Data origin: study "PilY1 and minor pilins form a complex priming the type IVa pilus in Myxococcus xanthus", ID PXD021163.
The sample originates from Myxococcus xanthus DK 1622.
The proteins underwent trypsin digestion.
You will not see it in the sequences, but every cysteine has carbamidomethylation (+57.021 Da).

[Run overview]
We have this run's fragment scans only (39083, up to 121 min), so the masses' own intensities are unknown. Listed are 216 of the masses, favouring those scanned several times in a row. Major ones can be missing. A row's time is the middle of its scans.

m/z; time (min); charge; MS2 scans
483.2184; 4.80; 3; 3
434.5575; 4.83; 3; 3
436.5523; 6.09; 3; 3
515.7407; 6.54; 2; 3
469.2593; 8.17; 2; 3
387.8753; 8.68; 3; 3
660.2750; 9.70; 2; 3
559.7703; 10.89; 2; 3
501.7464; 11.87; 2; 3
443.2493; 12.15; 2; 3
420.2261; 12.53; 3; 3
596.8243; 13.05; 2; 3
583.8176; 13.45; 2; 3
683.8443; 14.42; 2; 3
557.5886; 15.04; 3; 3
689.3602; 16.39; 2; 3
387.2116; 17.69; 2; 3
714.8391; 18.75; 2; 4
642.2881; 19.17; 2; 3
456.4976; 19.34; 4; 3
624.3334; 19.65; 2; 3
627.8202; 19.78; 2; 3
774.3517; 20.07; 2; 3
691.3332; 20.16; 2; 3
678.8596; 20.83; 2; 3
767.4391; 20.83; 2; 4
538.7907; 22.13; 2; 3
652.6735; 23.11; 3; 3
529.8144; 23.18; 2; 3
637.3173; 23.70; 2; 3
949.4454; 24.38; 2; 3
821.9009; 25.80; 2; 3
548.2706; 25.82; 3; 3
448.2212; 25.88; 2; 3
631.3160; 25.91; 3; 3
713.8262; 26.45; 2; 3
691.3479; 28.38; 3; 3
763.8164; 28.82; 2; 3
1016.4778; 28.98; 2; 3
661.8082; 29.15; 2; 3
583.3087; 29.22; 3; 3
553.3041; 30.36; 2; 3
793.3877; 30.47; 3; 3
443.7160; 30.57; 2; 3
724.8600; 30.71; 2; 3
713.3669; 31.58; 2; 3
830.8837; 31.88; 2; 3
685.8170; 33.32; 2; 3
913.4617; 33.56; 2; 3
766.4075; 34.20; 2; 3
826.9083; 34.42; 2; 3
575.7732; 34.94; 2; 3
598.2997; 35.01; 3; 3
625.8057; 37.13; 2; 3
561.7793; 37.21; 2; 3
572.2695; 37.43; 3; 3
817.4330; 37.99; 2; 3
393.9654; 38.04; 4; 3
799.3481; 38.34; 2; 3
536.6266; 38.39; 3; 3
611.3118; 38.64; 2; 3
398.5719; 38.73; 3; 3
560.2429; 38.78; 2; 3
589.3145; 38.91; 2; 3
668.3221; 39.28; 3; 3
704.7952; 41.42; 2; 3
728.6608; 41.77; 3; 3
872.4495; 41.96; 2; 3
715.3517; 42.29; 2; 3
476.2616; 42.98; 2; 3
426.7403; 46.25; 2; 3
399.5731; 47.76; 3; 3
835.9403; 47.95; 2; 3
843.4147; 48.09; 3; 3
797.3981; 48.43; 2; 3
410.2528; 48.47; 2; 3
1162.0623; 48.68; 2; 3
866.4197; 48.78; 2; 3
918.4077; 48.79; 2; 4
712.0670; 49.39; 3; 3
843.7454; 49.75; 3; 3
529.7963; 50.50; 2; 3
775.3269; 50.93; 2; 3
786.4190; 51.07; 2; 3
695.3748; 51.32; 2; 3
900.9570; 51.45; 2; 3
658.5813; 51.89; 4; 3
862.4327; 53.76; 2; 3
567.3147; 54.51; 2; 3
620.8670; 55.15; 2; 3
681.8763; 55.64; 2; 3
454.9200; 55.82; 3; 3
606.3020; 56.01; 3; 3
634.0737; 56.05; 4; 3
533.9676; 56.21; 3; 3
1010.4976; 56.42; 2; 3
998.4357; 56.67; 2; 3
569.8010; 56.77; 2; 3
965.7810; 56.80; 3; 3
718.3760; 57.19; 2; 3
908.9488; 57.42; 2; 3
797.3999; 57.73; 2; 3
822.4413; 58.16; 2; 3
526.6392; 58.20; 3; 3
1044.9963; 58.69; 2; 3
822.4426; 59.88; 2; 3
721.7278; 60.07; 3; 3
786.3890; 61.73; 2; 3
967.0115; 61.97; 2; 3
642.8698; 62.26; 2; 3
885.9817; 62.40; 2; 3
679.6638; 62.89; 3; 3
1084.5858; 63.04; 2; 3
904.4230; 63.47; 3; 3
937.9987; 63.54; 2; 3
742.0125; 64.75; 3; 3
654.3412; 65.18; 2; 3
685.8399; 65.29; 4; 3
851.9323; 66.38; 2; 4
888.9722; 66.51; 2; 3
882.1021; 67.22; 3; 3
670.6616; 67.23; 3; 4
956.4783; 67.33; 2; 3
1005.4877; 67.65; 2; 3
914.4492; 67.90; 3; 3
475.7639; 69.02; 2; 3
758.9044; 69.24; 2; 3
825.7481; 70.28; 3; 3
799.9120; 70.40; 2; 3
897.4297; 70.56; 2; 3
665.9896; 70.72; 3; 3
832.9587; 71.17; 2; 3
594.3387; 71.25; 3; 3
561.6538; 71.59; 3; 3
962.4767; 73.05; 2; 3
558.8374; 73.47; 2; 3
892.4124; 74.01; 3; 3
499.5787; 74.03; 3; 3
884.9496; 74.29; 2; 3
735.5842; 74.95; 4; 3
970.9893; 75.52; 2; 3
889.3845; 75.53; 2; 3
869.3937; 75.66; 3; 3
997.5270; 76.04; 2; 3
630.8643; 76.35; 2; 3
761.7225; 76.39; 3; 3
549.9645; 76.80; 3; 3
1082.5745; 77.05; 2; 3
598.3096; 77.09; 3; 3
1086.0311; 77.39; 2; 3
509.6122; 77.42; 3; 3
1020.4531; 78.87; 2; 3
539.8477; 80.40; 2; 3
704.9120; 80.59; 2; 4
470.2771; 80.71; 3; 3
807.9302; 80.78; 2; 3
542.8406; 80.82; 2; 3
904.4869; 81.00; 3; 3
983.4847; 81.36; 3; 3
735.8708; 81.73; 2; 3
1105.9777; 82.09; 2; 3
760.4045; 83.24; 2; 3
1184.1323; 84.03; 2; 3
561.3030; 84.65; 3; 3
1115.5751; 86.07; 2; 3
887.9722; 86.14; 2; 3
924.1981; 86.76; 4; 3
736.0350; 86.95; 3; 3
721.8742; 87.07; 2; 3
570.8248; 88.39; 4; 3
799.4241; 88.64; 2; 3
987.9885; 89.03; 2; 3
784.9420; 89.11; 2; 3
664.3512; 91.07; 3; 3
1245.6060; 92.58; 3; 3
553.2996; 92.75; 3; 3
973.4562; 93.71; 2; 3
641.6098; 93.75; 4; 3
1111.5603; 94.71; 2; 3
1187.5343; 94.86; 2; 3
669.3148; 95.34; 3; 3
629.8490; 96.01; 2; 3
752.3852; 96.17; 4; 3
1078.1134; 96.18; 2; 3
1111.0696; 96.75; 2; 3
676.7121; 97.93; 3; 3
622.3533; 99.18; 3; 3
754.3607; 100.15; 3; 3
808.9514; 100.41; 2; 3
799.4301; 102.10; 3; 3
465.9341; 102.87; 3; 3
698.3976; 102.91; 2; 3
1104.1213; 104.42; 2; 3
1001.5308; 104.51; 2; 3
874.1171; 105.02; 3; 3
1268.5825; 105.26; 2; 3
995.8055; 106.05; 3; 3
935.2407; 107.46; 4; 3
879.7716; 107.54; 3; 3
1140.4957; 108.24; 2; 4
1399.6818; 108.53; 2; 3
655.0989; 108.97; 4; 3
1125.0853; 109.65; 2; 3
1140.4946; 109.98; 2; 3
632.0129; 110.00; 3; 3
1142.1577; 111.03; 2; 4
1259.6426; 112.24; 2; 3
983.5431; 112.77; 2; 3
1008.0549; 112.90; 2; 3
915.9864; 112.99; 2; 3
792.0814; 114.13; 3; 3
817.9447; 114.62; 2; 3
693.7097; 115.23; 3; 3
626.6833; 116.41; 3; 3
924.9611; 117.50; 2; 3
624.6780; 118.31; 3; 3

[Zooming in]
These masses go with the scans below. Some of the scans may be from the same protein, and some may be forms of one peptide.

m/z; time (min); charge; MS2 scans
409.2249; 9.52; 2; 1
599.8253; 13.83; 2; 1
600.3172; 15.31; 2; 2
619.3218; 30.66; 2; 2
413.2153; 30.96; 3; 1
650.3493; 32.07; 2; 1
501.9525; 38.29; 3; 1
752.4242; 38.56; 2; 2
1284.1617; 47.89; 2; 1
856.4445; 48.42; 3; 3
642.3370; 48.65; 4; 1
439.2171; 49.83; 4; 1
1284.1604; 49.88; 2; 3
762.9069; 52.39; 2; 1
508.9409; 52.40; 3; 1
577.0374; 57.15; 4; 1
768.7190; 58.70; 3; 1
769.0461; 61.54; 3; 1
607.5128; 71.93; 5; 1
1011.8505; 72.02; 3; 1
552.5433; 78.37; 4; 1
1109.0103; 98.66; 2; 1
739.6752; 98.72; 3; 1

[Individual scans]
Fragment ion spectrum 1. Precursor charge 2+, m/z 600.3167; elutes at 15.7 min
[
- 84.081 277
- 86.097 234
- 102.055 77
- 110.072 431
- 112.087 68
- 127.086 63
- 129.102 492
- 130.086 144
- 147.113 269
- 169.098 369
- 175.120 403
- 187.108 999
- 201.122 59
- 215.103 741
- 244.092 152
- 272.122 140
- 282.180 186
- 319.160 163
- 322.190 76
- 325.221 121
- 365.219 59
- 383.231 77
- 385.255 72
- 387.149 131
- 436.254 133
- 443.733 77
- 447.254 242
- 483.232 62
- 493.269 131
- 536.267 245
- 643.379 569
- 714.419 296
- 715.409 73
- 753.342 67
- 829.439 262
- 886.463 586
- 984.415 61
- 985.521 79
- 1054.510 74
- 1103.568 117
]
Explained peaks: 147.113 (y1); 319.160 (y3); 447.254 (y4); 643.379 (y6); 322.190 (y6++); 714.419 (y7); 829.439 (y8); 886.463 (y9); 443.733 (y9++); 985.521 (y10); 493.269 (y10++); 215.103 (b2); 129.102 (y1-H2O); 130.086 (y1-NH3); 187.108 (a2); 169.098 (int AP); 244.092 (int GN[Deamidated]A); 272.122 (int DVG); 325.221 (int PVK); 387.149 (int DVGN[Deamidated]); 84.081 (immonium K-NH3)
Assignment: VDVGN[Deamidated]APVKGDK
Confidence: confident, 98%

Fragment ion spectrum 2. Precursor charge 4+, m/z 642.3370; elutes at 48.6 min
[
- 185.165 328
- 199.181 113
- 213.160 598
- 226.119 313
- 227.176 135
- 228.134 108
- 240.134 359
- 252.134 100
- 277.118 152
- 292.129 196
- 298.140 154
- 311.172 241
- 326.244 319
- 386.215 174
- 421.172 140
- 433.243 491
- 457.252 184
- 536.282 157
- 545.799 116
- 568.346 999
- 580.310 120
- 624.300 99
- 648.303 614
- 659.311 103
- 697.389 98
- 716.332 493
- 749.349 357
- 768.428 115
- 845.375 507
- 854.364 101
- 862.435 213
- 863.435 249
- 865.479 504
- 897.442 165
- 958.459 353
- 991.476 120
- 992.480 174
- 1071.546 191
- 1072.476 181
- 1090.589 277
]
Explained peaks: 568.346 (y5); 697.389 (y6); 768.428 (y7); 865.479 (y8); 433.243 (y8++); 1090.589 (y11); 545.799 (y11++); 228.134 (b2); 897.442 (b9); 624.300 (b6-NH3); 226.119 (int APG); 240.134 (int APA); 298.140 (int PAE); 311.172 (int APAA)
Assignment: LNAENVANAPTAPAAAPGAPAEPPVQK
Confidence: fairly confident, 90%
Further peaks fit a co-eluting peptide: SGFELTPGMSEK/2 at m/z 641.80, with 292.129 (b3); 421.172 (b4); 648.303 (y6); 749.349 (y7); 862.435 (y8); 991.476 (y9)

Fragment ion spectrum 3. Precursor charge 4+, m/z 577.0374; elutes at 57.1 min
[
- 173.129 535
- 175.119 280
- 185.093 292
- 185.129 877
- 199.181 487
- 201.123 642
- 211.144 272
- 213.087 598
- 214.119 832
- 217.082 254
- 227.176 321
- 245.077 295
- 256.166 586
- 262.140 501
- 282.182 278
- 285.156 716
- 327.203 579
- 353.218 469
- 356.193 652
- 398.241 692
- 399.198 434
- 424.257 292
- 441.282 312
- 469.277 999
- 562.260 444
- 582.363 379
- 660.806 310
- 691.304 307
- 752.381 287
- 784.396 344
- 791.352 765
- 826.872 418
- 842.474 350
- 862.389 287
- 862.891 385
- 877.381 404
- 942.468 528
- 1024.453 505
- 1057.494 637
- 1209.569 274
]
Explained peaks: 262.140 (y2); 399.198 (y3); 562.260 (y4); 691.304 (y5); 877.381 (y6); 1024.453 (y7); 1209.569 (y9); 791.352 (y12++); 826.872 (y13++); 862.389 (y14++); 185.129 (b2); 256.166 (b3); 327.203 (b4); 398.241 (b5); 469.277 (b6); 582.363 (b7); 660.806 (y10-NH3++); 441.282 (a6); 214.119 (int AAA); 217.082 (int N[Deamidated]E-CO); 245.077 (int N[Deamidated]E); 285.156 (int AAAA); 862.891 (y14++ iso1)
Assignment: LAAAAALAAN[Deamidated]EQGKFWEYHDK
Confidence: fairly confident, 95%

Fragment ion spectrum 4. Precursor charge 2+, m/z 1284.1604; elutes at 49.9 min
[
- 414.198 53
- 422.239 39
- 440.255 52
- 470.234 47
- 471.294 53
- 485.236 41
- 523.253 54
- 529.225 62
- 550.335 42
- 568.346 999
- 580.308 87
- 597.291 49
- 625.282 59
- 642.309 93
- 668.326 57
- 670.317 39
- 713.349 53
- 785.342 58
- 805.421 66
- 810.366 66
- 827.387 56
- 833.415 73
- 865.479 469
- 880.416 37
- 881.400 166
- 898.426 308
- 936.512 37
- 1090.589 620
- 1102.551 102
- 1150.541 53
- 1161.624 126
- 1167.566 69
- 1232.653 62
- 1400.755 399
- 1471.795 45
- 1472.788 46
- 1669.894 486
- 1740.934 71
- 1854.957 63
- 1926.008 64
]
Against scan 2, the neutral mass is about 0.99 Da heavier. Shared peaks include scan 2's y5, y8 and y11. Shifted by that mass: scan 2's b9 to 898.426.
Explained peaks: 471.294 (y4); 568.346 (y5); 865.479 (y8); 936.512 (y9); 1090.589 (y11); 1161.624 (y12); 1232.653 (y13); 1400.755 (y15); 1471.795 (y16); 1669.894 (y18); 1740.934 (y19); 1854.957 (y20); 1926.008 (y21); 642.309 (b6); 713.349 (b7); 827.387 (b8); 898.426 (b9); 1167.566 (b12); 625.282 (b6-NH3); 810.366 (b8-NH3); 880.416 (b9-H2O); 881.400 (b9-NH3); 1150.541 (b12-NH3); 414.198 (int AENV); 422.239 (int PPVQ); 523.253 (int PGAPAE); 1472.788 (y16 iso1)
Assignment: LN[Deamidated]AENVANAPTAPAAAPGAPAEPPVQK
Confidence: leaning, 65%
Close rivals: LNAEN[Deamidated]VANAPTAPAAAPGAPAEPPVQK (doubtful, 25%)
Too few site-determining ions to place the modification firmly.

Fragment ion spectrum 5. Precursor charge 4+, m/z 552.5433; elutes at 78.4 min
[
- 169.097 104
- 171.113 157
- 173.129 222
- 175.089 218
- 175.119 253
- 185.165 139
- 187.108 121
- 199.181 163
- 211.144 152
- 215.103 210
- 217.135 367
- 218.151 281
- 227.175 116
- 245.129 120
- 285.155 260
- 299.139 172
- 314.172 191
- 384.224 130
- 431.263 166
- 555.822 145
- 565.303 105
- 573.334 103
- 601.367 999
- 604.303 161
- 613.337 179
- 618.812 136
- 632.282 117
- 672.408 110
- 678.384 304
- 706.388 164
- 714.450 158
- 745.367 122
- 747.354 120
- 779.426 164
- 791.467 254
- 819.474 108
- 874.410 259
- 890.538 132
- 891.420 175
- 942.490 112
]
Explained peaks: 218.151 (y2); 431.263 (y4); 601.367 (y6); 714.450 (y7); 632.282 (b6); 745.367 (b7); 874.410 (b8); 618.812 (b11++); 747.354 (b13++); 779.426 (y14-H2O++); 175.089 (a2); 285.155 (int GLN); 384.224 (int GLNV)
Assignment: AMDRASLEKYAQELGLNVAK
Confidence: fairly confident, 90%

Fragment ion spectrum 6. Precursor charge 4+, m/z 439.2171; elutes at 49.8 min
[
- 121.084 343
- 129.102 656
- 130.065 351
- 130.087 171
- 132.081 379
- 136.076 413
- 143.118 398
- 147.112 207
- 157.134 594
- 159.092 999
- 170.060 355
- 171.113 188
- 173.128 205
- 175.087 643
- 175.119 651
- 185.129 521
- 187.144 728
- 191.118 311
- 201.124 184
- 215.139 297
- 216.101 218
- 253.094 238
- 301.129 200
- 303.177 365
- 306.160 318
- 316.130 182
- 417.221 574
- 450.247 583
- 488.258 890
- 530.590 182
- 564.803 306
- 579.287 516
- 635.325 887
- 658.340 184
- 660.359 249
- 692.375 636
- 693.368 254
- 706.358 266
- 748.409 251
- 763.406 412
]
Explained peaks: 175.119 (y1); 303.177 (y2); 417.221 (y3); 488.258 (y4); 635.325 (y5); 748.409 (y6); 564.803 (y9++); 306.160 (a2); 136.076 (immonium Y); 159.092 (immonium W)
Assignment: FWEYHDKLFANQR
Confidence: confident, 99%
Further peaks fit a co-eluting peptide: LALEGAFR/2 at m/z 438.75, with 185.129 (b2); 450.247 (y4); 579.287 (y5); 692.375 (y6); 763.406 (y7)

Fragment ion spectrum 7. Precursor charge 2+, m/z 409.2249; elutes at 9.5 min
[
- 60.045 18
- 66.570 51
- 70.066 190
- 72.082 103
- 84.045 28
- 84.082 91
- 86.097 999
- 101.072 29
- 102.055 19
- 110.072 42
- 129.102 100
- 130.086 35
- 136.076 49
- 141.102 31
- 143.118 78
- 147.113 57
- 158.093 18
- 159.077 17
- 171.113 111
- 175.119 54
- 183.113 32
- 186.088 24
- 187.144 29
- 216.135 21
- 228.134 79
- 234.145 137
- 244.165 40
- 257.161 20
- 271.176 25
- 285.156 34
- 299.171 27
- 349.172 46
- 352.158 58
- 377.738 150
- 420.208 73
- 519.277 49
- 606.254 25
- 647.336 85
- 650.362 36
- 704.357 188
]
Explained peaks: 147.113 (y1); 234.145 (y2); 349.172 (y3); 420.208 (y4); 519.277 (y5); 647.336 (y7); 704.357 (y8); 171.113 (b2); 228.134 (b3); 299.171 (b4); 129.102 (y1-H2O); 130.086 (y1-NH3); 216.135 (y2-H2O); 143.118 (a2); 271.176 (a4); 186.088 (int GGA); 285.156 (int GGAV); 60.045 (immonium S); 72.082 (immonium V); 84.082 (immonium K-NH3); 86.097 (immonium L/I)
Assignment: LGGAVADSK
Confidence: confident, 99%

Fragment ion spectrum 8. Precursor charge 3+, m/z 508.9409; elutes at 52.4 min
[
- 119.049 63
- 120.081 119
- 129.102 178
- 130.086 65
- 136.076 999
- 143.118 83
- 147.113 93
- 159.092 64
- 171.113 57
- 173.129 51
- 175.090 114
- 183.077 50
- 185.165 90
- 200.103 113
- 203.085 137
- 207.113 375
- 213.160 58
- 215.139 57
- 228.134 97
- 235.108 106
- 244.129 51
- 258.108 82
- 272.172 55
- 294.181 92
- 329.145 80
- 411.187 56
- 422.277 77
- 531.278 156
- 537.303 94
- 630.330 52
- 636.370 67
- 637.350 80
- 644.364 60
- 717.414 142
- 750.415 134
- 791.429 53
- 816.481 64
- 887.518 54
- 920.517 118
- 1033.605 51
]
Explained peaks: 147.113 (y1); 294.181 (y2); 422.277 (y3); 537.303 (y4); 636.370 (y5); 750.415 (y6); 920.517 (y8); 1033.605 (y9); 235.108 (b2); 129.102 (y1-H2O); 130.086 (y1-NH3); 637.350 (y11-NH3++); 207.113 (a2); 143.118 (int LG-CO); 171.113 (int LG); 200.103 (int AQ); 228.134 (int LN); 244.129 (int DK); 258.108 (int QE); 329.145 (int AQE); 120.081 (immonium F); 136.076 (immonium Y)
Assignment: YAQELGLNVDKFK
Confidence: confident, 99%

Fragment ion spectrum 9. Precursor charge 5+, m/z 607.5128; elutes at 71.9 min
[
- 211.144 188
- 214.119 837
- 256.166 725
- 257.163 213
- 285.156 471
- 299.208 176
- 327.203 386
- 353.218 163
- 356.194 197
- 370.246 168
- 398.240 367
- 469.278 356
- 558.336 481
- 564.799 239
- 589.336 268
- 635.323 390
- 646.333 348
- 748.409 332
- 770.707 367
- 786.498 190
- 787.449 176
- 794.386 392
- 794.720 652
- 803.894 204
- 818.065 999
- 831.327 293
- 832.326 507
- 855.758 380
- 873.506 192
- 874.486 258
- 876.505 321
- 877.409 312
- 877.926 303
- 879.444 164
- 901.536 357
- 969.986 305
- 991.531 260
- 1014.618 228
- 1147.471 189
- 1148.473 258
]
Compared with scan 6, the neutral mass is about 1279.69 Da heavier. The peaks in common include that scan's y5, y6 and y9++.
Explained peaks: 635.323 (y5); 748.409 (y6); 876.505 (y7); 991.531 (y8); 564.799 (y9++); 646.333 (y10++); 803.894 (y12++); 969.986 (y15++); 770.707 (y18+++); 794.386 (y19+++); 818.065 (y20+++); 855.758 (y21+++); 879.444 (y22+++); 256.166 (b3); 327.203 (b4); 398.240 (b5); 469.278 (b6); 299.208 (a4); 370.246 (a5); 214.119 (int AAA); 285.156 (int AAAA); 794.720 (y19+++ iso1)
Assignment: LAAAAALAANEQGKFWEYHDKLFANQR
Confidence: confident, 99%

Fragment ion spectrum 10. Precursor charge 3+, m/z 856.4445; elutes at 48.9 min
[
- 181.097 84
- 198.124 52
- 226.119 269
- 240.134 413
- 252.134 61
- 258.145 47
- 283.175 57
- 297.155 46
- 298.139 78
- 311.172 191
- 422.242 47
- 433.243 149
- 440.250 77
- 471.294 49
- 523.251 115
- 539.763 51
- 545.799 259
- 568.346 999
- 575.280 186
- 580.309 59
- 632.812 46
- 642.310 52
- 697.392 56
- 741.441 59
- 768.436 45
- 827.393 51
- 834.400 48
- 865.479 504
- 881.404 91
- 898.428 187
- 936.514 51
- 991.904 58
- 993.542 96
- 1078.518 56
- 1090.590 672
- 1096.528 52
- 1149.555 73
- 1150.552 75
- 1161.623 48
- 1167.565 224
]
Compared with scan 2, the neutral mass is about 0.99 Da heavier. Shared peaks include that scan's y5, y6, y8, y8++, y11 and y11++. Moved by the same mass: scan 2's b9 to 898.428.
Explained peaks: 471.294 (y4); 568.346 (y5); 697.392 (y6); 865.479 (y8); 433.243 (y8++); 936.514 (y9); 993.542 (y10); 1090.590 (y11); 545.799 (y11++); 1161.623 (y12); 642.310 (b6); 827.393 (b8); 898.428 (b9); 1096.528 (b11); 1167.565 (b12); 258.145 (y2-NH3); 881.404 (b9-NH3); 1078.518 (b11-H2O); 1149.555 (b12-H2O); 226.119 (int APG); 240.134 (int APA); 297.155 (int AAPG); 298.139 (int PAE); 311.172 (int APAA); 422.242 (int PPVQ); 523.251 (int PGAPAE); 1150.552 (b12-H2O iso1)
Assignment: LN[Deamidated]AENVANAPTAPAAAPGAPAEPPVQK
Confidence: tentative, 60%
Close rivals: LNAEN[Deamidated]VANAPTAPAAAPGAPAEPPVQK (doubtful, 35%)
Too few site-determining ions to place the modification firmly.

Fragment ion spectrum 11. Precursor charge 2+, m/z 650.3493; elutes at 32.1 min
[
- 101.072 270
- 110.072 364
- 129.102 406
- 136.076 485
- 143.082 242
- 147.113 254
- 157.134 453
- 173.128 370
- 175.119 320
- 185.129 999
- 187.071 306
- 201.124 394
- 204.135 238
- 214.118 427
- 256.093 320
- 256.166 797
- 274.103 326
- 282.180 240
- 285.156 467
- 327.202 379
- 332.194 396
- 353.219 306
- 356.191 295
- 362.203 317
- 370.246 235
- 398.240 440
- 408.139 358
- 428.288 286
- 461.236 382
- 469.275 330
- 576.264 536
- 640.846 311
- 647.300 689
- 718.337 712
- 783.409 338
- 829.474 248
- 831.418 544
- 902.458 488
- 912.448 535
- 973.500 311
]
Relative to scan 3, this peptide measures about 1005.44 Da lighter. The peaks in common include that scan's b2, b3, b4, b5 and b6. Moved by the same mass: scan 3's y9 to 204.135 (y2 here).
Explained peaks: 147.113 (y1); 204.135 (y2); 332.194 (y3); 461.236 (y4); 576.264 (y5); 647.300 (y6); 718.337 (y7); 831.418 (y8); 902.458 (y9); 973.500 (y10); 185.129 (b2); 256.166 (b3); 327.202 (b4); 398.240 (b5); 469.275 (b6); 129.102 (y1-H2O); 157.134 (a2); 370.246 (a5); 143.082 (int AA); 187.071 (int AN[Deamidated]); 214.118 (int AAA); 285.156 (int AAAA); 101.072 (immonium Q)
Assignment: LAAAAALAAN[Deamidated]EQGK
Confidence: confident, 99%

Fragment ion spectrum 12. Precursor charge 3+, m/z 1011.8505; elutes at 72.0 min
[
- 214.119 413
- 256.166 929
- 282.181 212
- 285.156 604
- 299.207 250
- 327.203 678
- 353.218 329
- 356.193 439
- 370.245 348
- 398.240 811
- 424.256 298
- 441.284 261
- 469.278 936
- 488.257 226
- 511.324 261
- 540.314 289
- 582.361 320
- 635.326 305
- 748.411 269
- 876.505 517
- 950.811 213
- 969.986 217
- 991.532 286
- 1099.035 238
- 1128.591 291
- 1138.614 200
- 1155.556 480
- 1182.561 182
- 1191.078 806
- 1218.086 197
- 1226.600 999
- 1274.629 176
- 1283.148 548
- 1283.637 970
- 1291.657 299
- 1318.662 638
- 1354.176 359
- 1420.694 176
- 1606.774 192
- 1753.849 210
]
Same neutral mass as scan 9, at another charge and at about the same time. Recurring here: scan 9's b4, b5, b6, y5, y6, y7, y8 and y15++.
Explained peaks: 488.257 (y4); 635.326 (y5); 748.411 (y6); 876.505 (y7); 991.532 (y8); 1128.591 (y9); 1291.657 (y10); 1420.694 (y11); 1606.774 (y12); 1753.849 (y13); 969.986 (y15++); 1155.556 (y18++); 1191.078 (y19++); 1226.600 (y20++); 1283.148 (y21++); 1318.662 (y22++); 1354.176 (y23++); 256.166 (b3); 327.203 (b4); 398.240 (b5); 469.278 (b6); 582.361 (b7); 1274.629 (y10-NH3); 1182.561 (y19-NH3++); 1218.086 (y20-NH3++); 299.207 (a4); 370.245 (a5); 441.284 (a6); 214.119 (int AAA); 285.156 (int AAAA)
Assignment: LAAAAALAANEQGKFWEYHDKLFANQR
Confidence: confident, 99%

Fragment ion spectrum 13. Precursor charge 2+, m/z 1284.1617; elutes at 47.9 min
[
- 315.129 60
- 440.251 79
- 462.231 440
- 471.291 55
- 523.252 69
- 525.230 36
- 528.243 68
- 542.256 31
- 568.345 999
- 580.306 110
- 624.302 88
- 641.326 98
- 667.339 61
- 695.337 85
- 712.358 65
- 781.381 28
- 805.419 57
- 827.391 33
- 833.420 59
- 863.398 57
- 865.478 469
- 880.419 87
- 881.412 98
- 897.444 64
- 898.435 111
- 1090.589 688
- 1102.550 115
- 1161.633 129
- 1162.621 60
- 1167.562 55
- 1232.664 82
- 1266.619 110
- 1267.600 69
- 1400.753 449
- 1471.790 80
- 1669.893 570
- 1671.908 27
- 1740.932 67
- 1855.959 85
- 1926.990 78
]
Relative to scan 2, this peptide measures about 0.99 Da heavier. Recurring here: scan 2's y5, y8 and y11. Shifted by that mass: scan 2's b9 to 898.435.
Explained peaks: 471.291 (y4); 568.345 (y5); 865.478 (y8); 1090.589 (y11); 1161.633 (y12); 1232.664 (y13); 1400.753 (y15); 1471.790 (y16); 1669.893 (y18); 1740.932 (y19); 1855.959 (y20); 1926.990 (y21); 542.256 (b5); 641.326 (b6); 712.358 (b7); 827.391 (b8); 898.435 (b9); 1167.562 (b12); 525.230 (b5-NH3); 624.302 (b6-NH3); 695.337 (b7-NH3); 880.419 (b9-H2O); 315.129 (int NAE); 523.252 (int PGAPAE)
Assignment: LNAENVAN[Deamidated]APTAPAAAPGAPAEPPVQK
Confidence: confident, 99%

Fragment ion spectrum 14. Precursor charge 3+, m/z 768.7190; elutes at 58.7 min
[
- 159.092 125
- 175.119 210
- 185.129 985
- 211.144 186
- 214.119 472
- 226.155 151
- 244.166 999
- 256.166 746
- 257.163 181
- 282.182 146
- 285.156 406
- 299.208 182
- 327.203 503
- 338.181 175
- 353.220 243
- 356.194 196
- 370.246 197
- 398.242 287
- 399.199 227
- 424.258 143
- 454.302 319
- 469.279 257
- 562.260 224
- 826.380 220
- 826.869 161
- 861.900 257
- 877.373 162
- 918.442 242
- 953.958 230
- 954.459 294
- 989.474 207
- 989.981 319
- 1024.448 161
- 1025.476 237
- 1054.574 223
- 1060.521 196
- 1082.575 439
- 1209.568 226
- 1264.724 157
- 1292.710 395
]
Compared with scan 3, this peptide measures about 0.99 Da lighter. The peaks in common include that scan's b4, b5, b6, y3, y4, y6, y7 and y9. Moved by the same mass, divided by the ion's charge: scan 3's y13++ to 826.380, y14++ to 861.900.
Explained peaks: 399.199 (y3); 562.260 (y4); 877.373 (y6); 1024.448 (y7); 1209.568 (y9); 826.380 (y13++); 861.900 (y14++); 918.442 (y15++); 953.958 (y16++); 989.474 (y17++); 1060.521 (y19++); 185.129 (b2); 256.166 (b3); 327.203 (b4); 398.242 (b5); 469.279 (b6); 299.208 (a4); 370.246 (a5); 214.119 (int AAA); 285.156 (int AAAA); 159.092 (immonium W); 954.459 (y16++ iso1); 989.981 (y17++ iso1)
Assignment: LAAAAALAANEQGKFWEYHDK
Confidence: confident, 99%

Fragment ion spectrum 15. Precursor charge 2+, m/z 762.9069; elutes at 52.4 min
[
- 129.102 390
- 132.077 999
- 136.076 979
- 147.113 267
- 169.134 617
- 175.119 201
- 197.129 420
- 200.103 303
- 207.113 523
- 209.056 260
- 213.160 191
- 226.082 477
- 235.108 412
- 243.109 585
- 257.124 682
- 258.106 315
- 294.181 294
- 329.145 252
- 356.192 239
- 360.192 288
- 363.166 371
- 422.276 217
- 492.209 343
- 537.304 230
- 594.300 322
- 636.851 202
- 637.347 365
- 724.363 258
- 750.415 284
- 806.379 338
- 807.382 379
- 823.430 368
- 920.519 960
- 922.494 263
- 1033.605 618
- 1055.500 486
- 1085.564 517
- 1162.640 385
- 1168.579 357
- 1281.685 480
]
The same neutral mass as scan 8, in a different charge state and at about the same time. Recurring here: that scan's b2, y1, y2, y3, y4, y6, y8 and y9.
Explained peaks: 147.113 (y1); 294.181 (y2); 422.276 (y3); 537.304 (y4); 750.415 (y6); 920.519 (y8); 1033.605 (y9); 1162.640 (y10); 235.108 (b2); 363.166 (b3); 492.209 (b4); 129.102 (y1-H2O); 636.851 (y11-H2O++); 637.347 (y11-NH3++); 207.113 (a2); 329.145 (int AQE); 136.076 (immonium Y)
Assignment: YAQELGLNVDKFK
Confidence: confident, 99%
Further peaks fit a co-eluting peptide: GAQVLFTPDGQAYR/2 at m/z 761.89, with 175.119 (y1); 257.124 (b3); 356.192 (b4); 594.300 (y5); 806.379 (y7)

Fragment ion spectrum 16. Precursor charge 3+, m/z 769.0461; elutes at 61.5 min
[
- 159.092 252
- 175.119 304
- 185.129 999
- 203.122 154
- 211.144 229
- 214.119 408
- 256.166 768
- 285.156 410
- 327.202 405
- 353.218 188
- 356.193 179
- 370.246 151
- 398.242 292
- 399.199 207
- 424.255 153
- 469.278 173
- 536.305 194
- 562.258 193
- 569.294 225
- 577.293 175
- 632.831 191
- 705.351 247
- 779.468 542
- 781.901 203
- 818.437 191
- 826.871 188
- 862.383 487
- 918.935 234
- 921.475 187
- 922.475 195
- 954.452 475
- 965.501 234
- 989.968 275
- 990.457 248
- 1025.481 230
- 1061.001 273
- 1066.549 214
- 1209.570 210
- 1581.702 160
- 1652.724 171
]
Same neutral mass as scan 3, at another charge, but 4 min later. Shared peaks include scan 3's b4, b5, b6, y3, y4, y9, y13++ and y14++.
Explained peaks: 399.199 (y3); 562.258 (y4); 1209.570 (y9); 1581.702 (y12); 1652.724 (y13); 826.871 (y13++); 862.383 (y14++); 918.935 (y15++); 954.452 (y16++); 989.968 (y17++); 1025.481 (y18++); 1061.001 (y19++); 185.129 (b2); 256.166 (b3); 327.202 (b4); 398.242 (b5); 469.278 (b6); 632.831 (b14-NH3++); 370.246 (a5); 214.119 (int AAA); 285.156 (int AAAA); 159.092 (immonium W)
Assignment: LAAAAALAAN[Deamidated]EQGKFWEYHDK
Confidence: fairly confident, 95%

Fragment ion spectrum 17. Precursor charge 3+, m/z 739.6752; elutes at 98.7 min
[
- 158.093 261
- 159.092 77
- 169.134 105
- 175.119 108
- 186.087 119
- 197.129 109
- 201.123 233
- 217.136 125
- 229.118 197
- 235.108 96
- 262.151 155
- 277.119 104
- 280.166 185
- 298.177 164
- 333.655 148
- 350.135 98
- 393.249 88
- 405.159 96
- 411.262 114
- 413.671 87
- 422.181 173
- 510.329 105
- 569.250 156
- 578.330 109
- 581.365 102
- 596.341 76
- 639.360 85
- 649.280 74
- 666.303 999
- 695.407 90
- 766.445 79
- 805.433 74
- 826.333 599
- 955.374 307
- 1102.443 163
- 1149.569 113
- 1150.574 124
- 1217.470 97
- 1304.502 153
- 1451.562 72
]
Explained peaks: 175.119 (y1); 262.151 (y2); 422.181 (y3); 569.250 (y4); 666.303 (y5); 333.655 (y5++); 826.333 (y6); 413.671 (y6++); 955.374 (y7); 1102.443 (y8); 1217.470 (y9); 1304.502 (y10); 1451.562 (y11); 186.087 (b2); 596.341 (b6); 695.407 (b7); 766.445 (b8); 405.159 (y3-NH3); 649.280 (y5-NH3); 578.330 (b6-H2O); 158.093 (a2); 169.134 (int PV-CO); 197.129 (int PV); 201.123 (int VT); 235.108 (int FS); 277.119 (int FE); 280.166 (int PVT-H2O); 298.177 (int PVT); 350.135 (int FSD); 411.262 (int PVTI); 510.329 (int PVTIV); 581.365 (int PVTIVA)
Assignment: NAPVTIVAFSDFECPFCSR
Confidence: confident, 99%

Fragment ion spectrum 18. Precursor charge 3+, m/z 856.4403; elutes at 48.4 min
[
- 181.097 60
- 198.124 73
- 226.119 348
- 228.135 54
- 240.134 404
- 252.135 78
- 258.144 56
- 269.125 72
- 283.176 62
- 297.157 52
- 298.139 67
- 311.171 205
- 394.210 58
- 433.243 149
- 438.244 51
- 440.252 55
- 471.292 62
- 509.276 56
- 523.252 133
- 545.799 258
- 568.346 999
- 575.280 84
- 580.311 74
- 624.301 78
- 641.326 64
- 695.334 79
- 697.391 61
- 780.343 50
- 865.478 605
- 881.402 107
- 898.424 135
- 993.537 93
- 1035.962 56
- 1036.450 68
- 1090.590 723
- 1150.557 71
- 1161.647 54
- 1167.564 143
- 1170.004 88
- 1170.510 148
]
The same neutral mass as scan 13, in a different charge state. Recurring here: scan 13's b6, b9, b12, y4, y5, y8 and y11.
Explained peaks: 471.292 (y4); 568.346 (y5); 697.391 (y6); 865.478 (y8); 433.243 (y8++); 993.537 (y10); 1090.590 (y11); 545.799 (y11++); 228.135 (b2); 641.326 (b6); 898.424 (b9); 1167.564 (b12); 258.144 (y2-NH3); 624.301 (b6-NH3); 695.334 (b7-NH3); 881.402 (b9-NH3); 226.119 (int APG); 240.134 (int APA); 297.157 (int AAPG); 298.139 (int PAE); 311.171 (int APAA); 394.210 (int PGAPA); 509.276 (int PTAPAA); 523.252 (int PGAPAE)
Assignment: LNAENVAN[Deamidated]APTAPAAAPGAPAEPPVQK
Confidence: leaning, 75%
Close rivals: LNAEN[Deamidated]VANAPTAPAAAPGAPAEPPVQK (doubtful, 10%); something else (doubtful, 15%)
Too few site-determining ions to place the modification firmly.

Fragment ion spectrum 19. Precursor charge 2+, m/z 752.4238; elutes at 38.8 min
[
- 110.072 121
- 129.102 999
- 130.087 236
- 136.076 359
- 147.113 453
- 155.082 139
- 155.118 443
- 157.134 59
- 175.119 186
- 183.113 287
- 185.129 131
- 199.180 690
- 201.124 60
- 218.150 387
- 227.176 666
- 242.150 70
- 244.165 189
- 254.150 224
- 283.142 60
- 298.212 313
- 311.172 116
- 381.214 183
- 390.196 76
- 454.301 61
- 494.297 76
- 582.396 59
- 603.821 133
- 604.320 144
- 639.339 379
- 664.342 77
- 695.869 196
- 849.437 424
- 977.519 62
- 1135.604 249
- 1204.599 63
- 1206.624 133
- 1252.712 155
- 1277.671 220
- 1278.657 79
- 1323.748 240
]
Explained peaks: 147.113 (y1); 218.150 (y2); 381.214 (y3); 494.297 (y4); 849.437 (y7); 977.519 (y8); 1135.604 (y10); 1206.624 (y11); 603.821 (y11++); 1277.671 (y12); 639.339 (y12++); 227.176 (b2); 298.212 (b3); 129.102 (y1-H2O); 130.087 (y1-NH3); 201.124 (y2-NH3); 199.180 (a2); 157.134 (int LA-CO); 185.129 (int LA); 136.076 (immonium Y); 604.320 (y11++ iso1)
Assignment: LLAAGTKPEELYAK
Confidence: confident, 99%

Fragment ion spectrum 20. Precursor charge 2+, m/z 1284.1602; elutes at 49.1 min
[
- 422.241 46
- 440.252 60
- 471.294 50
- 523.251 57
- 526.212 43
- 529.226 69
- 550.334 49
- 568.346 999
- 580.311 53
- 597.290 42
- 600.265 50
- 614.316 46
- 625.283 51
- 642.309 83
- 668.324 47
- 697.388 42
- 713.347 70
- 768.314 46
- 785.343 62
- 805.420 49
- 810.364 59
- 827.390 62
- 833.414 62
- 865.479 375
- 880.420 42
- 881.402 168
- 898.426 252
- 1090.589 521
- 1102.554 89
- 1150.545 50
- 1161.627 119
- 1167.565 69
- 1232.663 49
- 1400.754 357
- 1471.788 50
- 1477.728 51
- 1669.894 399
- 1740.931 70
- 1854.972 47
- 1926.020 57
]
The same precursor as scan 13. A modification may sit on another residue here, which would move the fragments between the two sites. Shared peaks include scan 13's y8, y11, y12, y13, y15, y16, y18 and y19.
Explained peaks: 471.294 (y4); 568.346 (y5); 697.388 (y6); 865.479 (y8); 1090.589 (y11); 1161.627 (y12); 1232.663 (y13); 1400.754 (y15); 1471.788 (y16); 1669.894 (y18); 1740.931 (y19); 1854.972 (y20); 1926.020 (y21); 642.309 (b6); 713.347 (b7); 827.390 (b8); 898.426 (b9); 1167.565 (b12); 1477.728 (b16); 526.212 (b5-NH3); 625.283 (b6-NH3); 810.364 (b8-NH3); 880.420 (b9-H2O); 881.402 (b9-NH3); 1150.545 (b12-NH3); 614.316 (a6); 422.241 (int PPVQ); 523.251 (int PGAPAE)
Assignment: LN[Deamidated]AENVANAPTAPAAAPGAPAEPPVQK
Confidence: leaning, 80%
Close rivals: LNAEN[Deamidated]VANAPTAPAAAPGAPAEPPVQK (doubtful, 15%)
Too few site-determining ions to place the modification firmly.

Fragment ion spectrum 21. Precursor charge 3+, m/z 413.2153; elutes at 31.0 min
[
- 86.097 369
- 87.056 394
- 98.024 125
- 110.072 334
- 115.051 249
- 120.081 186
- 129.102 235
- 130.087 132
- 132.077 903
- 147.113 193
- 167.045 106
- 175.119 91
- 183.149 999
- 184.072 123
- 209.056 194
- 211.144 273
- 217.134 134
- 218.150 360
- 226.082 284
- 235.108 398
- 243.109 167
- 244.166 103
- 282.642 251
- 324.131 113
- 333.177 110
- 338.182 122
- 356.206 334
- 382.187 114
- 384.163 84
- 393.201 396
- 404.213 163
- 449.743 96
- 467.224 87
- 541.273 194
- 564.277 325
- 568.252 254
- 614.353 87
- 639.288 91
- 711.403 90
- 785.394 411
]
Explained peaks: 147.113 (y1); 218.150 (y2); 333.177 (y3); 404.213 (y4); 541.273 (y5); 785.394 (y7); 393.201 (y7++); 449.743 (y8++); 243.109 (b2); 129.102 (y1-H2O); 130.087 (y1-NH3); 226.082 (b2-NH3); 87.056 (a1); 324.131 (int HAN[Deamidated]); 382.187 (int PFH); 568.252 (int PFHAN[Deamidated]); 639.288 (int PFHAN[Deamidated]A); 86.097 (immonium L/I); 110.072 (immonium H); 120.081 (immonium F)
Assignment: NQPLPFHAN[Deamidated]AK
Confidence: confident, 99%

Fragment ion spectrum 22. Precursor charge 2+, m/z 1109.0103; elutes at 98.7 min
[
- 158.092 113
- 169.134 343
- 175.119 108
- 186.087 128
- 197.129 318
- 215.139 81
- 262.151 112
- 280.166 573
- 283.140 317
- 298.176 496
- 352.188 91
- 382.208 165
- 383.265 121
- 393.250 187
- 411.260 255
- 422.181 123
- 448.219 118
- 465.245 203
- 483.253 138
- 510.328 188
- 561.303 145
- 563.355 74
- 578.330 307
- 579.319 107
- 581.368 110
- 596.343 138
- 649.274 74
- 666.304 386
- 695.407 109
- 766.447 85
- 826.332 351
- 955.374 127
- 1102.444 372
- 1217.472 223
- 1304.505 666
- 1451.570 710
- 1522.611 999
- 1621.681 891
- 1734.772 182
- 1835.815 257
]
The same neutral mass as scan 17, at another charge and at about the same time. Recurring here: that scan's y3, y5, y6, y7, y8, y9, y10 and y11.
Explained peaks: 175.119 (y1); 262.151 (y2); 422.181 (y3); 666.304 (y5); 826.332 (y6); 955.374 (y7); 1102.444 (y8); 1217.472 (y9); 1304.505 (y10); 1451.570 (y11); 1522.611 (y12); 1621.681 (y13); 1734.772 (y14); 1835.815 (y15); 186.087 (b2); 283.140 (b3); 382.208 (b4); 483.253 (b5); 596.343 (b6); 695.407 (b7); 766.447 (b8); 649.274 (y5-NH3); 465.245 (b5-H2O); 578.330 (b6-H2O); 579.319 (b6-NH3); 158.092 (a2); 169.134 (int PV-CO); 197.129 (int PV); 215.139 (int TI); 280.166 (int PVT-H2O); 298.176 (int PVT); 411.260 (int PVTI); 510.328 (int PVTIV); 581.368 (int PVTIVA)
Assignment: NAPVTIVAFSDFECPFCSR
Confidence: confident, 99%

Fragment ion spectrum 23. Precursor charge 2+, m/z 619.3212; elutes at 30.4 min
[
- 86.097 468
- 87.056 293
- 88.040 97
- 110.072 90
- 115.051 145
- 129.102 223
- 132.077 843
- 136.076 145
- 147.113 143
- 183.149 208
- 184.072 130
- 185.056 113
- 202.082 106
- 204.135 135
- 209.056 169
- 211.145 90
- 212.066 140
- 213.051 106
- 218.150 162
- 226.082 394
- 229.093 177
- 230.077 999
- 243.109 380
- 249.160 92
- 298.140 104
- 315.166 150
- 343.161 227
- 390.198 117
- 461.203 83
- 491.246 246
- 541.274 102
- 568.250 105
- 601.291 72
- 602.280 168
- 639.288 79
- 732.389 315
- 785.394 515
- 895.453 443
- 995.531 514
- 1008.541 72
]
The same neutral mass as scan 21, at another charge. Shared peaks include that scan's b2, y1, y2, y5 and y7.
Explained peaks: 147.113 (y1); 218.150 (y2); 541.274 (y5); 785.394 (y7); 995.531 (y9); 243.109 (b2); 129.102 (y1-H2O); 315.166 (y3-H2O); 226.082 (b2-NH3); 87.056 (a1); 568.250 (int PFHAN[Deamidated]); 639.288 (int PFHAN[Deamidated]A); 86.097 (immonium L/I); 110.072 (immonium H)
Assignment: NQPLPFHAN[Deamidated]AK
Confidence: leaning, 70%
Close rivals: something else (doubtful, 30%)
Further peaks fit a co-eluting peptide: NNIYIQTGEGK/2 at m/z 618.81, with 204.135 (y2); 229.093 (b2); 390.198 (y4); 491.246 (y5); 732.389 (y7); 895.453 (y8); 1008.541 (y9)

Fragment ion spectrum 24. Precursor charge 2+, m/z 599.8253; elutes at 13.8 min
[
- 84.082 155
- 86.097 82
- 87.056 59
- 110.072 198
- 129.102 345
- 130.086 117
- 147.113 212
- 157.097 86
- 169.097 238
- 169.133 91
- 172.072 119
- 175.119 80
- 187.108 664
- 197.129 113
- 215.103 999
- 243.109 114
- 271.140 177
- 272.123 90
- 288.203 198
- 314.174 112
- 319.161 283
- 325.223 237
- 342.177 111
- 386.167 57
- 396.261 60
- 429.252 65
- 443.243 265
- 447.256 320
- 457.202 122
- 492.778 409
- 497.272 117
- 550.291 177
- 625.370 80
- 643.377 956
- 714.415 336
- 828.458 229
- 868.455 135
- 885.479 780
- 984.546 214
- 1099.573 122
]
Against scan 1, the neutral mass is about 0.98 Da lighter. Shared peaks include that scan's b2, y1, y3, y4, y6 and y7. Moved by the same mass, divided by the ion's charge: that scan's y8 to 828.458, y9 to 885.479, y9++ to 443.243, y10 to 984.546, y10++ to 492.778.
Explained peaks: 147.113 (y1); 319.161 (y3); 447.256 (y4); 643.377 (y6); 714.415 (y7); 828.458 (y8); 885.479 (y9); 443.243 (y9++); 984.546 (y10); 492.778 (y10++); 1099.573 (y11); 550.291 (y11++); 215.103 (b2); 314.174 (b3); 129.102 (y1-H2O); 130.086 (y1-NH3); 625.370 (y6-H2O); 868.455 (y9-NH3); 187.108 (a2); 157.097 (int VG); 169.097 (int AP); 169.133 (int PV-CO); 172.072 (int GN); 197.129 (int PV); 243.109 (int GNA); 271.140 (int VGN); 272.123 (int DVG); 325.223 (int PVK); 342.177 (int VGNA); 386.167 (int DVGN); 396.261 (int APVK); 497.272 (int PVKGD); 84.082 (immonium K-NH3); 87.056 (immonium N)
Assignment: VDVGNAPVKGDK
Confidence: confident, 99%

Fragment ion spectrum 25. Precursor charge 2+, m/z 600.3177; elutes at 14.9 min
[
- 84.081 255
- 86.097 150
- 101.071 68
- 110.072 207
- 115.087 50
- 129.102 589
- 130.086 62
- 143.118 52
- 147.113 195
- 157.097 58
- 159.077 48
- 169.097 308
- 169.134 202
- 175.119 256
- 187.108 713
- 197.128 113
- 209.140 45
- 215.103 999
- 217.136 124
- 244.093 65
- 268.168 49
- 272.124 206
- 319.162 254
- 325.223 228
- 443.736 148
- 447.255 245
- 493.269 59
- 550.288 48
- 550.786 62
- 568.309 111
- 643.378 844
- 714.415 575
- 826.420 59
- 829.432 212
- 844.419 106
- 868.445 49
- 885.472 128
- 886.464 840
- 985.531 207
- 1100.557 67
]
Same precursor as scan 1. Recurring here: that scan's y3, y4, y6, y7, y9, y9++, y10 and y10++.
Explained peaks: 147.113 (y1); 319.162 (y3); 447.255 (y4); 643.378 (y6); 714.415 (y7); 886.464 (y9); 443.736 (y9++); 985.531 (y10); 493.269 (y10++); 1100.557 (y11); 550.786 (y11++); 215.103 (b2); 129.102 (y1-H2O); 130.086 (y1-NH3); 868.445 (y9-H2O); 187.108 (a2); 157.097 (int VG); 169.097 (int AP); 169.134 (int PV-CO); 197.128 (int PV); 244.093 (int GN[Deamidated]A); 272.124 (int DVG); 325.223 (int PVK); 84.081 (immonium K-NH3)
Assignment: VDVGN[Deamidated]APVKGDK
Confidence: confident, 99%

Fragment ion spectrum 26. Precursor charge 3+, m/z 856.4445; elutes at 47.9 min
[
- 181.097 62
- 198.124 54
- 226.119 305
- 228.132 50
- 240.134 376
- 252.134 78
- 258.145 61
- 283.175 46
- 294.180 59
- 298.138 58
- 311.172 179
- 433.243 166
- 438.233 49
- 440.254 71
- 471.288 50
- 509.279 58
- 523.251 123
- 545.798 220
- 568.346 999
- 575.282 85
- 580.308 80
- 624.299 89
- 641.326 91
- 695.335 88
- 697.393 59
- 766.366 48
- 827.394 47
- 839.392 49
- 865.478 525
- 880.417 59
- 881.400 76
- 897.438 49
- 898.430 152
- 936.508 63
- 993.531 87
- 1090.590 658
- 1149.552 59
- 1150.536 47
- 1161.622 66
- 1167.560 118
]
The same neutral mass as scan 13, at another charge and at about the same time. Recurring here: that scan's b8, b9, b12, y4, y5, y8, y11 and y12.
Explained peaks: 471.288 (y4); 568.346 (y5); 697.393 (y6); 865.478 (y8); 433.243 (y8++); 936.508 (y9); 993.531 (y10); 1090.590 (y11); 545.798 (y11++); 1161.622 (y12); 228.132 (b2); 641.326 (b6); 827.394 (b8); 898.430 (b9); 1167.560 (b12); 258.145 (y2-NH3); 624.299 (b6-NH3); 695.335 (b7-NH3); 880.417 (b9-H2O); 881.400 (b9-NH3); 1149.552 (b12-H2O); 1150.536 (b12-NH3); 226.119 (int APG); 240.134 (int APA); 294.180 (int PPV); 298.138 (int PAE); 311.172 (int APAA); 438.233 (int PTAPA); 523.251 (int PGAPAE)
Assignment: LNAENVAN[Deamidated]APTAPAAAPGAPAEPPVQK
Confidence: fairly confident, 85%
Close rivals: LNAEN[Deamidated]VANAPTAPAAAPGAPAEPPVQK (doubtful, 5%)
Too few site-determining ions to place the modification firmly.

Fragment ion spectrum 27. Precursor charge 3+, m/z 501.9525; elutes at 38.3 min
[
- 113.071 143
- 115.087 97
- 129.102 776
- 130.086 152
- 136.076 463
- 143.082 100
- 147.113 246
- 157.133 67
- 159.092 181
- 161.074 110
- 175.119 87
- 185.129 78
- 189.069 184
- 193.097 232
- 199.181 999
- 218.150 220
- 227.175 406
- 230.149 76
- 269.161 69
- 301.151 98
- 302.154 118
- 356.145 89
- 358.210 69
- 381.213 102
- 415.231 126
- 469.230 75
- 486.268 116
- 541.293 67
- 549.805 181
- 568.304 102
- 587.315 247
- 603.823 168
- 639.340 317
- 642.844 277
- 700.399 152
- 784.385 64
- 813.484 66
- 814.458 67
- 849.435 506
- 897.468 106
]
The same neutral mass as scan 19, in a different charge state. Shared peaks include that scan's b2, y1, y2, y3, y7, y11++ and y12++.
Explained peaks: 147.113 (y1); 218.150 (y2); 381.213 (y3); 849.435 (y7); 568.304 (y10++); 603.823 (y11++); 639.340 (y12++); 227.175 (b2); 129.102 (y1-H2O); 130.086 (y1-NH3); 199.181 (a2); 115.087 (int AA-CO); 143.082 (int AA); 157.133 (int LA-CO); 185.129 (int LA); 230.149 (int TK); 301.151 (int AAGT); 356.145 (int PEE); 469.230 (int PEEL); 136.076 (immonium Y)
Assignment: LLAAGTKPEELYAK
Confidence: confident, 99%
Further peaks fit a co-eluting peptide: GMLLTAGPGGK/2 at m/z 501.28, with 189.069 (b2); 302.154 (b3); 358.210 (y4); 415.231 (y5); 486.268 (y6); 587.315 (y7); 700.399 (y8); 813.484 (y9)

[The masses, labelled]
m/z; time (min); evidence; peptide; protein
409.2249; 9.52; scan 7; LGGAVADSK; DSBA-like thioredoxin domain protein (Q1D7G6)
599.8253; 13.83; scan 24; VDVGNAPVKGDK; DSBA-like thioredoxin domain protein (Q1D7G6)
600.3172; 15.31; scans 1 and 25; VDVGN[Deamidated]APVKGDK; DSBA-like thioredoxin domain protein (Q1D7G6)
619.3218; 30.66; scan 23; NQPLPFHAN[Deamidated]AK (uncertain); DSBA-like thioredoxin domain protein (Q1D7G6), if the peptide is right
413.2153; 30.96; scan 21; NQPLPFHAN[Deamidated]AK; DSBA-like thioredoxin domain protein (Q1D7G6)
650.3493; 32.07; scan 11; LAAAAALAAN[Deamidated]EQGK; DSBA-like thioredoxin domain protein (Q1D7G6)
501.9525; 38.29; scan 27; LLAAGTKPEELYAK; DSBA-like thioredoxin domain protein (Q1D7G6)
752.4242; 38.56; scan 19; LLAAGTKPEELYAK; DSBA-like thioredoxin domain protein (Q1D7G6)
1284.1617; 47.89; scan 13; LNAENVAN[Deamidated]APTAPAAAPGAPAEPPVQK; DSBA-like thioredoxin domain protein (Q1D7G6)
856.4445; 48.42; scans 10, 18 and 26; LNAENVAN[Deamidated]APTAPAAAPGAPAEPPVQK (site uncertain); DSBA-like thioredoxin domain protein (Q1D7G6)
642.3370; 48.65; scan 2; LNAENVANAPTAPAAAPGAPAEPPVQK; DSBA-like thioredoxin domain protein (Q1D7G6)
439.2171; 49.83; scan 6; FWEYHDKLFANQR; DSBA-like thioredoxin domain protein (Q1D7G6)
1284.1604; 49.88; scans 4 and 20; LN[Deamidated]AENVANAPTAPAAAPGAPAEPPVQK (site uncertain); DSBA-like thioredoxin domain protein (Q1D7G6)
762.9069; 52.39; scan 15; YAQELGLNVDKFK; DSBA-like thioredoxin domain protein (Q1D7G6)
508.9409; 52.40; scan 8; YAQELGLNVDKFK; DSBA-like thioredoxin domain protein (Q1D7G6)
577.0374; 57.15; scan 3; LAAAAALAAN[Deamidated]EQGKFWEYHDK; DSBA-like thioredoxin domain protein (Q1D7G6)
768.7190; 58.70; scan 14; LAAAAALAANEQGKFWEYHDK; DSBA-like thioredoxin domain protein (Q1D7G6)
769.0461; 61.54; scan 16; LAAAAALAAN[Deamidated]EQGKFWEYHDK; DSBA-like thioredoxin domain protein (Q1D7G6)
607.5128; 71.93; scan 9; LAAAAALAANEQGKFWEYHDKLFANQR; DSBA-like thioredoxin domain protein (Q1D7G6)
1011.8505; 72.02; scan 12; LAAAAALAANEQGKFWEYHDKLFANQR; DSBA-like thioredoxin domain protein (Q1D7G6)
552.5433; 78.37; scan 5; AMDRASLEKYAQELGLNVAK; DSBA-like thioredoxin domain protein (Q1D7G6)
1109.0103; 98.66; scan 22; NAPVTIVAFSDFECPFCSR; DSBA-like thioredoxin domain protein (Q1D7G6)
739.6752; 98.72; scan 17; NAPVTIVAFSDFECPFCSR; DSBA-like thioredoxin domain protein (Q1D7G6)

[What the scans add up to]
- Scans 1, 2, 3, 4, 5, 6, 7, 8, 9, 10, 11, 12, 13, 14, 15, 16, 17, 19, 20, 21, 22, 24, 25, 26 and 27: 12 peptides of DSBA-like thioredoxin domain protein (MXAN_3206, Q1D7G6). These scans cover residues 253-272, 334-405, 427-464, 474-486 and 543-551 of its 551 residues. Scans 18 and 23 may belong here too.